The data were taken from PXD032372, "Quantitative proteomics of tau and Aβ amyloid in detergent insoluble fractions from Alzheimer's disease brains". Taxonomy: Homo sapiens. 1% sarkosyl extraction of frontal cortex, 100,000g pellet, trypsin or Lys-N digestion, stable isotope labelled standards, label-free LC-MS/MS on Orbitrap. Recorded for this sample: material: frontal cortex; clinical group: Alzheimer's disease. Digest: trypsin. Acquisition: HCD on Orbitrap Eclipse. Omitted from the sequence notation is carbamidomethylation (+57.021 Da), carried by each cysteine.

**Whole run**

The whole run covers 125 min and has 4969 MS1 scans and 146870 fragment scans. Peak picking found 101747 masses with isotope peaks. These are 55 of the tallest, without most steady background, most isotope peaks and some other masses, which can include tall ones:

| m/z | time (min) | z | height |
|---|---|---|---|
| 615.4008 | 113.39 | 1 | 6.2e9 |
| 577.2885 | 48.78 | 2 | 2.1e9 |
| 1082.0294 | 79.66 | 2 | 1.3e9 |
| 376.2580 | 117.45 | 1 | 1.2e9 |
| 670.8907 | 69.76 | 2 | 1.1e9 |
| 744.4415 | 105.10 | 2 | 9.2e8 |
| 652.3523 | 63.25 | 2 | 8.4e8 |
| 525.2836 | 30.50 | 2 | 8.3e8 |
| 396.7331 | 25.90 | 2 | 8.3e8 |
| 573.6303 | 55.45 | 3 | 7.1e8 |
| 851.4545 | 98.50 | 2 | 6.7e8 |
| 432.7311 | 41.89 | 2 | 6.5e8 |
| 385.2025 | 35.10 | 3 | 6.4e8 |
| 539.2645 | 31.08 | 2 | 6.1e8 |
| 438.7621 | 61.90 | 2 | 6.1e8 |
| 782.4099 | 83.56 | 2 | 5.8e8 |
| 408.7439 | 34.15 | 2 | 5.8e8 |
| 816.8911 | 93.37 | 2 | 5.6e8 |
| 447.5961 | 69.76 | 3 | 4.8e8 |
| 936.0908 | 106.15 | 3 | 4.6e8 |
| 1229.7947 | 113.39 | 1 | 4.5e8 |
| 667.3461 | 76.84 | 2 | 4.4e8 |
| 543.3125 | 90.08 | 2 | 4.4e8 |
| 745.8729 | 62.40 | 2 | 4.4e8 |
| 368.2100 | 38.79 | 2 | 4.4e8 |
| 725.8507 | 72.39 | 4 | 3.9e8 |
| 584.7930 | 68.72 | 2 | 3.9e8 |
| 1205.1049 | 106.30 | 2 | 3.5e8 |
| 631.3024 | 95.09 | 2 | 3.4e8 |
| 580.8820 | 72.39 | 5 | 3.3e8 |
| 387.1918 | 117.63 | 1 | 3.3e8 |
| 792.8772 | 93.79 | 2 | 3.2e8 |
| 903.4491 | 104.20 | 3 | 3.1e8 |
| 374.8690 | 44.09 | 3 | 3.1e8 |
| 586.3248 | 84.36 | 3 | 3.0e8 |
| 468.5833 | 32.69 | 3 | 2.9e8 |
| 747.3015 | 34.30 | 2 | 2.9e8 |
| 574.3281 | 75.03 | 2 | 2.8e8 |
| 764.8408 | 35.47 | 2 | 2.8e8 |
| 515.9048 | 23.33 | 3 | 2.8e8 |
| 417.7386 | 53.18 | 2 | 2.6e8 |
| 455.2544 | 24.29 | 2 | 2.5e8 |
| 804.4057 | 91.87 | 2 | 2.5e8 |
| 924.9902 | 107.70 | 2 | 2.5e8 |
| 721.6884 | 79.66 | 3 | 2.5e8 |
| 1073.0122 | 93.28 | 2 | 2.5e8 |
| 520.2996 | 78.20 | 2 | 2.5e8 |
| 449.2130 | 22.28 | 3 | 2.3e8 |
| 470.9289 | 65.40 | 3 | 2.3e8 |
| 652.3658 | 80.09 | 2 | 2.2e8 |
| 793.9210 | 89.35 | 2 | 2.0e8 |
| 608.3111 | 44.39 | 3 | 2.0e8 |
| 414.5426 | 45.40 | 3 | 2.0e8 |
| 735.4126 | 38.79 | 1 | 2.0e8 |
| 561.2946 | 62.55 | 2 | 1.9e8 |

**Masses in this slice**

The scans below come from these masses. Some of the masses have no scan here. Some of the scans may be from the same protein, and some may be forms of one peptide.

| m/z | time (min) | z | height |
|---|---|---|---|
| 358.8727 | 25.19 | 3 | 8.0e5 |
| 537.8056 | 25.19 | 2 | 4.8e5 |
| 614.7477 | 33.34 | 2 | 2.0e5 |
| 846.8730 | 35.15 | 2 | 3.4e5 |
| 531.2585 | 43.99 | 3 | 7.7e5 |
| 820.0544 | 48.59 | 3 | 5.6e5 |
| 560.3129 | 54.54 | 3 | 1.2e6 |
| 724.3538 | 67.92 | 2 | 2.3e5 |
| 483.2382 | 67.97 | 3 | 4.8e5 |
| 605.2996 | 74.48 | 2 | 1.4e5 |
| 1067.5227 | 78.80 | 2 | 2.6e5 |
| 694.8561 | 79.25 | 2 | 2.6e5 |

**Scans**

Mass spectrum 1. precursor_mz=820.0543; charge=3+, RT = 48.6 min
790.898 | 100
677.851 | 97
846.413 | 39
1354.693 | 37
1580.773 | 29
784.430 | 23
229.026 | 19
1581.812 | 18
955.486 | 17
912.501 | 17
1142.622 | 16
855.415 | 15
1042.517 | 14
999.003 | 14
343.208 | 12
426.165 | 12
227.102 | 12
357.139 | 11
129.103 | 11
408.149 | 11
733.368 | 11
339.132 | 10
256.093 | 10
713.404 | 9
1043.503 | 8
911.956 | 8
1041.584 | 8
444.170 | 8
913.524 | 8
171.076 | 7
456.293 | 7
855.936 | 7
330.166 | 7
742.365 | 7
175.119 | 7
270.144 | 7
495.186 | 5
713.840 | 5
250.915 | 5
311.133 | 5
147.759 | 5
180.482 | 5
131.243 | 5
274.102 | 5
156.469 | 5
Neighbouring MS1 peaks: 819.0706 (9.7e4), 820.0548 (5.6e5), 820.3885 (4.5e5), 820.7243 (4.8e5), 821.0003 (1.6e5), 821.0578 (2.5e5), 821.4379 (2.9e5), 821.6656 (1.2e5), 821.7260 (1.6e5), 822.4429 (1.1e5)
Explained peaks: 790.898 [y14++]; 677.851 [y12++]; 846.413 [y15-H2O++]; 1354.693 [y12+]; 1580.773 [y14+]; 784.430 [y7+]; 955.486 [y17++]; 1142.622 [y10+]; 855.415 [y15++]; 1042.517 [y19++]; 999.003 [y18++]; 343.208 [y3+]; 227.102 [int. EP]; 357.139 [b4-H2O+]; 733.368 [y13-H2O++]; 256.093 [b3-H2O+]; 713.404 [y6+]; 911.956 [y16++]; 1041.584 [y9+]; 444.170 [b5-H2O+]; 456.293 [y4+]; 330.166 [int. SLE]; 742.365 [y13++]; 175.119 [y1+]; 274.102 [b3+]
Best hit: EGSTSSSLEPEPDTEKAQELPAR [0.99]
Protein: Rho GTPase-activating protein 39 (ARHGAP39, Q9C0H5)

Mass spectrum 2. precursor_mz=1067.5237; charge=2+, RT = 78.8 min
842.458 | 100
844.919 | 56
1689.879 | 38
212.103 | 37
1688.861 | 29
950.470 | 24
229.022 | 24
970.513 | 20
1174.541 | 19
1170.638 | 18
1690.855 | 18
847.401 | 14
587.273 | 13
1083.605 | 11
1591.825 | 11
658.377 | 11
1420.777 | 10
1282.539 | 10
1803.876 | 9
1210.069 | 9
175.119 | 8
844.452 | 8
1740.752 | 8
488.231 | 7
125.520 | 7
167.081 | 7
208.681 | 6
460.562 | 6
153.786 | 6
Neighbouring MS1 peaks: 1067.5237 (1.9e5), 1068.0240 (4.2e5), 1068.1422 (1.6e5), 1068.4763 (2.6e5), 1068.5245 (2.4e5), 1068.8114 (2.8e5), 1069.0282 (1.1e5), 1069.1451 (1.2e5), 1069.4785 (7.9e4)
Explained peaks: 842.458 [y7+]; 844.919 [y16++]; 1689.879 [y16+ isotope]; 212.103 [int. PN]; 1688.861 [y16+]; 950.470 [y18++]; 970.513 [y8+]; 1170.638 [y10+]; 1083.605 [y9+]; 658.377 [y5+]; 175.119 [y1+]
Best hit: YAPNPGGGSYSLQPSPCLLR [0.90]
Protein: Rho GTPase-activating protein 39 (ARHGAP39, Q9C0H5)

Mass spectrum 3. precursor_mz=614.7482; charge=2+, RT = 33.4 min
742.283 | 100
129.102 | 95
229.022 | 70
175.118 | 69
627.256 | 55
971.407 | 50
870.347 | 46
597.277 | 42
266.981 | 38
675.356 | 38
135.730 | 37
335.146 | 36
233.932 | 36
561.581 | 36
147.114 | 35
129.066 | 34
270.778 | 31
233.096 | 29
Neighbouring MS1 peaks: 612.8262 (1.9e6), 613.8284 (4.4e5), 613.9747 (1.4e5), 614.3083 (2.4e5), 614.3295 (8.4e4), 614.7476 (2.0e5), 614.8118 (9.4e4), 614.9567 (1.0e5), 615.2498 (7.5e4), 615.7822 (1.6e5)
Explained peaks: 742.283 [y5+]; 175.118 [y1+]; 627.256 [y4+]; 971.407 [y7+]; 870.347 [y6+]; 335.146 [y2+]
Best hit: (+42.01)-SQTQDYECR [0.99]
Protein: Rho GTPase-activating protein 39 (ARHGAP39, Q9C0H5)

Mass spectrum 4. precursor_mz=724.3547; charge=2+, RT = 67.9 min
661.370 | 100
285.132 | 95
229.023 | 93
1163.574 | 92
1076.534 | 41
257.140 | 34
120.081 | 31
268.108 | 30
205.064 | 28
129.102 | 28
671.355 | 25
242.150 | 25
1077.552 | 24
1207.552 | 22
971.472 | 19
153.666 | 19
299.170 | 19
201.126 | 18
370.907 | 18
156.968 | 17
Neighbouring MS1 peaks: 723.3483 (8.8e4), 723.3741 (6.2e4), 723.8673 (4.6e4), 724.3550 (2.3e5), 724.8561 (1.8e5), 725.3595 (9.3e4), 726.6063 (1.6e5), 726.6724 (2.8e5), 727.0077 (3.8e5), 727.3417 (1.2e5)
Explained peaks: 285.132 [b2+]; 1163.574 [y9+]; 1076.534 [y8+]; 257.140 [a2+]; 120.081 [imm. F]; 671.355 [y5+]
Best hit: FHSYLEGYIYR [0.90]
Protein: Rho GTPase-activating protein 39 (ARHGAP39, Q9C0H5)

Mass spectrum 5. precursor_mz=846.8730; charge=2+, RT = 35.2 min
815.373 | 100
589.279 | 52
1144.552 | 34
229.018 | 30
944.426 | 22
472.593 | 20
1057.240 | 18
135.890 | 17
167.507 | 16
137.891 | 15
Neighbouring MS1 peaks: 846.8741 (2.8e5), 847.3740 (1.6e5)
Explained peaks: 815.373 [y7+]; 589.279 [y5+]; 1144.552 [y10+]; 944.426 [y8+]
Best hit: EGSTSSSLEPEPDTEK [0.90]
Protein: Rho GTPase-activating protein 39 (ARHGAP39, Q9C0H5)

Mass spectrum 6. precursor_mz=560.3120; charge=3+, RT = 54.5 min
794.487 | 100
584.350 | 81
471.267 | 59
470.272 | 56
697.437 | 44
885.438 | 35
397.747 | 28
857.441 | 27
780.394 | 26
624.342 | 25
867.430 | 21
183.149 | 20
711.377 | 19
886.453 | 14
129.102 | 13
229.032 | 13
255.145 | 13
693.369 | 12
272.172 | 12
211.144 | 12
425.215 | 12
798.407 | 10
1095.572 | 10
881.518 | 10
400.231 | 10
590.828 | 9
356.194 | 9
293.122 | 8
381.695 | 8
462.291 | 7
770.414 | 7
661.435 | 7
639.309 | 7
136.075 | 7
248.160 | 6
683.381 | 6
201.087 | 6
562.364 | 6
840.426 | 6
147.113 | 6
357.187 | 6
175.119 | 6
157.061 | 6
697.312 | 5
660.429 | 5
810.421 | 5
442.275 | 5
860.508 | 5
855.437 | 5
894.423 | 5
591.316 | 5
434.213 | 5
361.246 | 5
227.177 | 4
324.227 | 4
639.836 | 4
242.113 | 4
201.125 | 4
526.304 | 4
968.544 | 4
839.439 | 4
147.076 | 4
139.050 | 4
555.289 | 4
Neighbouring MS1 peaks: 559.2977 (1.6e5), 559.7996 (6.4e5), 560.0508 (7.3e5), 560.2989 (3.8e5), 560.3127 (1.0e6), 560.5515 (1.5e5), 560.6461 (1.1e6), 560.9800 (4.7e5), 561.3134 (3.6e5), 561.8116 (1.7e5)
Explained peaks: 794.487 [y7+]; 584.350 [y5+]; 471.267 [y4+]; 470.272 [b4+]; 697.437 [y6+]; 885.438 [b9+]; 397.747 [y7++]; 857.441 [a9+]; 780.394 [b8-H2O+]; 624.342 [b6+]; 867.430 [b9-H2O+]; 183.149 [int. LP-CO]; 711.377 [b7+]; 255.145 [y2-NH3+]; 693.369 [b7-H2O+]; 272.172 [y2+]; 211.144 [int. LP]; 798.407 [b8+]; 1095.572 [b11+]; 881.518 [y8+]; 400.231 [y3+]; 356.194 [b7++]; 770.414 [a8+]; 683.381 [a7+]; 201.087 [int. AE]; 357.187 [b3+]; 175.119 [y1+]; 442.275 [a4+]; 434.213 [b9-H2O++]; 227.177 [int. LL]; 324.227 [int. PLL]; 242.113 [int. PGS]; 968.544 [y9+]
Best hit: RAELPGSSSPLLAQPR [0.99]
Protein: Rho GTPase-activating protein 39 (ARHGAP39, Q9C0H5)

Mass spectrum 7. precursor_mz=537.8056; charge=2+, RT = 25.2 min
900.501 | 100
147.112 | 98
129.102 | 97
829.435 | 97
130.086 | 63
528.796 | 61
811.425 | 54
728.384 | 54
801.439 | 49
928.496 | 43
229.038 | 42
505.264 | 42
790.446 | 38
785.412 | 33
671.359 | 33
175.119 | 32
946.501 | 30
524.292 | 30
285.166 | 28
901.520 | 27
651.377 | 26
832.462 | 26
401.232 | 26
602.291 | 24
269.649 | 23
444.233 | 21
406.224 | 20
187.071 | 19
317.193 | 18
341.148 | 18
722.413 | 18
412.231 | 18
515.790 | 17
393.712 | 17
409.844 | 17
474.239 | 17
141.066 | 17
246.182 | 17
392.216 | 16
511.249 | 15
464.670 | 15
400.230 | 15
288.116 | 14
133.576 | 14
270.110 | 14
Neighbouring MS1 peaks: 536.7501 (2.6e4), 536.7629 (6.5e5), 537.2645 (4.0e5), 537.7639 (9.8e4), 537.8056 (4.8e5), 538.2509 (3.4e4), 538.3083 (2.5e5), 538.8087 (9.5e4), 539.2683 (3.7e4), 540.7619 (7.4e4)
Explained peaks: 900.501 [a10+]; 147.112 [y1+]; 129.102 [y1-H2O+]; 829.435 [b9+]; 130.086 [y1-NH3+]; 528.796 [precursor-H2O++]; 811.425 [b9-H2O+]; 728.384 [b8+]; 801.439 [a9+]; 928.496 [b10+]; 790.446 [y8+]; 671.359 [b7+]; 524.292 [b6+]; 285.166 [b3+]; 246.182 [y2+]
Best hit: AGRPAAFGTVK [0.99]
Protein: Rho GTPase-activating protein 39 (ARHGAP39, Q9C0H5)

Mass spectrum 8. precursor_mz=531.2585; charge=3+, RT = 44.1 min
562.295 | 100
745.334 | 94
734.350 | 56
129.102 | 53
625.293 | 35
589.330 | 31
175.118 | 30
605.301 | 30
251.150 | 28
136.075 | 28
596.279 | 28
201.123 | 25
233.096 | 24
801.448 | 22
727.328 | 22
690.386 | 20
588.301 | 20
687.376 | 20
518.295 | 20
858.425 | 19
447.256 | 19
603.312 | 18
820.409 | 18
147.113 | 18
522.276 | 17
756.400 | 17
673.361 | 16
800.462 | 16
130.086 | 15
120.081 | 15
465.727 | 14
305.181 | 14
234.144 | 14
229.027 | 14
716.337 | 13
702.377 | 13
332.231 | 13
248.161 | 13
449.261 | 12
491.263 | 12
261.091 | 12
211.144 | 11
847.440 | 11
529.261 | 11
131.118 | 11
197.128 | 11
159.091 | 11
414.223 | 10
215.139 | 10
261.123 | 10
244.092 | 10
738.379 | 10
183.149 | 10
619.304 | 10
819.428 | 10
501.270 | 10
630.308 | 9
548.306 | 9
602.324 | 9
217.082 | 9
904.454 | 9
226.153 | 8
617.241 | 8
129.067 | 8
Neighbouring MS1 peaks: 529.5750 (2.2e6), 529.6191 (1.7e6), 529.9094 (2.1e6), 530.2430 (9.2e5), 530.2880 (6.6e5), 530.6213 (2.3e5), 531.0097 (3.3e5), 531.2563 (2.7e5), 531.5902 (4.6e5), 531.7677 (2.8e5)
Explained peaks: 745.334 [b7+]; 734.350 [y6+]; 129.102 [y1-H2O+]; 605.301 [y5+]; 727.328 [b7-H2O+]; 858.425 [b8+]; 147.113 [y1+]; 130.086 [y1-NH3+]; 305.181 [y3+]; 234.144 [y2+]; 716.337 [y6-H2O+]; 491.263 [y4+]; 847.440 [y7+]; 529.261 [b5+]; 159.091 [imm. W]; 630.308 [b6+]; 226.153 [b2+]; 617.241 [int. PSSETD]
Best hit: KPSSETDIENWASK [0.99]
Protein: Rho GTPase-activating protein 39 (ARHGAP39, Q9C0H5)

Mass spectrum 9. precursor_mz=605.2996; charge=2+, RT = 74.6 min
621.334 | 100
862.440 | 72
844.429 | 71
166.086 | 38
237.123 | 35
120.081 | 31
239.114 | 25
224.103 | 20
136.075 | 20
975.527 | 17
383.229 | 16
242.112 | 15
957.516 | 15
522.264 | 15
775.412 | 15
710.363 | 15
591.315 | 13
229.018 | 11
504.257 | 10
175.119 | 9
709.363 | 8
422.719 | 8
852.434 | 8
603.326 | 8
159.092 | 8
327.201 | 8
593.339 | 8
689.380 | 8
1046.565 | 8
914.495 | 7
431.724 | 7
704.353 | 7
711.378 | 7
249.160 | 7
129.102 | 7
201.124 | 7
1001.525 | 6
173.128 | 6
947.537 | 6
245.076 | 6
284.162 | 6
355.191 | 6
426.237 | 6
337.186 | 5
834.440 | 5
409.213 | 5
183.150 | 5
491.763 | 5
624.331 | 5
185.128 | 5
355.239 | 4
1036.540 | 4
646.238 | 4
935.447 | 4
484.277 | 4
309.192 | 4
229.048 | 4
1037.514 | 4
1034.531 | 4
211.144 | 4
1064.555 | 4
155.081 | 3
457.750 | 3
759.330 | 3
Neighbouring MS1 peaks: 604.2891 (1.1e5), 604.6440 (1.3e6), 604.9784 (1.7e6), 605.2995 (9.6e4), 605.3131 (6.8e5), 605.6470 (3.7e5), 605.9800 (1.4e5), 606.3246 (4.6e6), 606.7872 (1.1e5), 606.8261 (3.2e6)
Explained peaks: 136.075 [imm. Y]; 175.119 [y1+]; 852.434 [y6+]; 689.380 [y5+]; 245.076 [b2+]
Best hit: DELYIQLCR [0.90]
Protein: Rho GTPase-activating protein 39 (ARHGAP39, Q9C0H5)

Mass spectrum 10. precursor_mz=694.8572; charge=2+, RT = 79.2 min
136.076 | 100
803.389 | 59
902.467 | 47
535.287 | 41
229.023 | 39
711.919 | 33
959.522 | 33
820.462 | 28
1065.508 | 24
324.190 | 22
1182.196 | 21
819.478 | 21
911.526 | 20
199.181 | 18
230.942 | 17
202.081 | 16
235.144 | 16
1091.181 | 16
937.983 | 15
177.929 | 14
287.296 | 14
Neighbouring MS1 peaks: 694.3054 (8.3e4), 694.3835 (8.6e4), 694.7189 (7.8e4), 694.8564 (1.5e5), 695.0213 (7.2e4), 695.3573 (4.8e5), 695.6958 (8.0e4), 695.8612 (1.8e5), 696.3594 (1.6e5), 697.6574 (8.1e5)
Explained peaks: 136.076 [imm. Y]; 803.389 [y8+]; 902.467 [y9+]; 1065.508 [y10+]; 324.190 [b3+]
Best hit: (-17.03)-QLVYVEQAGSSPK [0.90]
Protein: Rho GTPase-activating protein 39 (ARHGAP39, Q9C0H5)

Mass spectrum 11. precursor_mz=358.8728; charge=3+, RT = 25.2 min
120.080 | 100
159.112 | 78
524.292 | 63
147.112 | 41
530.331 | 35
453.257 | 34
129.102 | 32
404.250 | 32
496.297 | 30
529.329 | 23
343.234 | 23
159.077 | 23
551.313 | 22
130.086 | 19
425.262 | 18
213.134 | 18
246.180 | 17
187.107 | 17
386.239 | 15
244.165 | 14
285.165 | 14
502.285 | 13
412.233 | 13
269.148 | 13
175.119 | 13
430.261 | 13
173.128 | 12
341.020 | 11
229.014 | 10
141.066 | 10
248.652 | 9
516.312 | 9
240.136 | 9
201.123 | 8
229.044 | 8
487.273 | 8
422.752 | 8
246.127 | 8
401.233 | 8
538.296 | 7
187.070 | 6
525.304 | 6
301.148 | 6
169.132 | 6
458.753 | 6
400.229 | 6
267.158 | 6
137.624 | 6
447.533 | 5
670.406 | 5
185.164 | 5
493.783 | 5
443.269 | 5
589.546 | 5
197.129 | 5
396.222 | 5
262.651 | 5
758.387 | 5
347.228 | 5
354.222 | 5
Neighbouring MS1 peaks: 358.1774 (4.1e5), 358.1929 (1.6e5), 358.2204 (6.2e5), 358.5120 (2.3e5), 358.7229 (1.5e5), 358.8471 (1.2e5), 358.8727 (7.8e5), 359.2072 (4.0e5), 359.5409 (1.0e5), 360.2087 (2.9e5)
The same neutral mass as scan 7, in a different charge state and at about the same time. Recurring here: that scan's b3+, b6+, y1+ and y2+.
Explained peaks: 120.080 [imm. F]; 524.292 [b6+]; 147.112 [y1+]; 453.257 [b5+]; 129.102 [y1-H2O+]; 404.250 [y4+]; 496.297 [a6+]; 159.077 [int. GT]; 551.313 [y5+]; 130.086 [y1-NH3+]; 425.262 [a5+]; 246.180 [y2+]; 386.239 [y4-H2O+]; 285.165 [b3+]; 502.285 [y10++]; 173.128 [int. TV-CO]; 141.066 [int. GT-H2O]; 201.123 [int. TV]; 267.158 [b3-H2O+]; 262.651 [b6++]; 347.228 [y3+]
Best hit: AGRPAAFGTVK [0.99]
Protein: Rho GTPase-activating protein 39 (ARHGAP39, Q9C0H5)

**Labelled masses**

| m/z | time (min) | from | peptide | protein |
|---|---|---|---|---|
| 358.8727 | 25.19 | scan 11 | AGRPAAFGTVK | ARHGAP39 |
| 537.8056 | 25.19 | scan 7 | AGRPAAFGTVK | ARHGAP39 |
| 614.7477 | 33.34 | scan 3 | (+42.01)-SQTQDYECR | ARHGAP39 |
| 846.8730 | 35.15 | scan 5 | EGSTSSSLEPEPDTEK | ARHGAP39 |
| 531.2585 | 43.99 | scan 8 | KPSSETDIENWASK | ARHGAP39 |
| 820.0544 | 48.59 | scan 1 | EGSTSSSLEPEPDTEKAQELPAR | ARHGAP39 |
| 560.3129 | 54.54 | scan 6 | RAELPGSSSPLLAQPR | ARHGAP39 |
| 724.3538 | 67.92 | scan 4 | FHSYLEGYIYR | ARHGAP39 |
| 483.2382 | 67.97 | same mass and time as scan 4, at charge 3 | FHSYLEGYIYR | ARHGAP39 |
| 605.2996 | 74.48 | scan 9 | DELYIQLCR | ARHGAP39 |
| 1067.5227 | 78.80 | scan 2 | YAPNPGGGSYSLQPSPCLLR | ARHGAP39 |
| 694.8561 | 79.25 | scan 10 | (-17.03)-QLVYVEQAGSSPK | ARHGAP39 |

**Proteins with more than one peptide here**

- Scans 1, 2, 3, 4, 5, 6, 7, 8, 9, 10 and 11: 10 peptides of Rho GTPase-activating protein 39 (ARHGAP39, Q9C0H5). These scans cover residues 2-10, 133-166, 278-293, 397-409, 418-437, 687-700, 782-790 and 821-831 of its 1083 residues.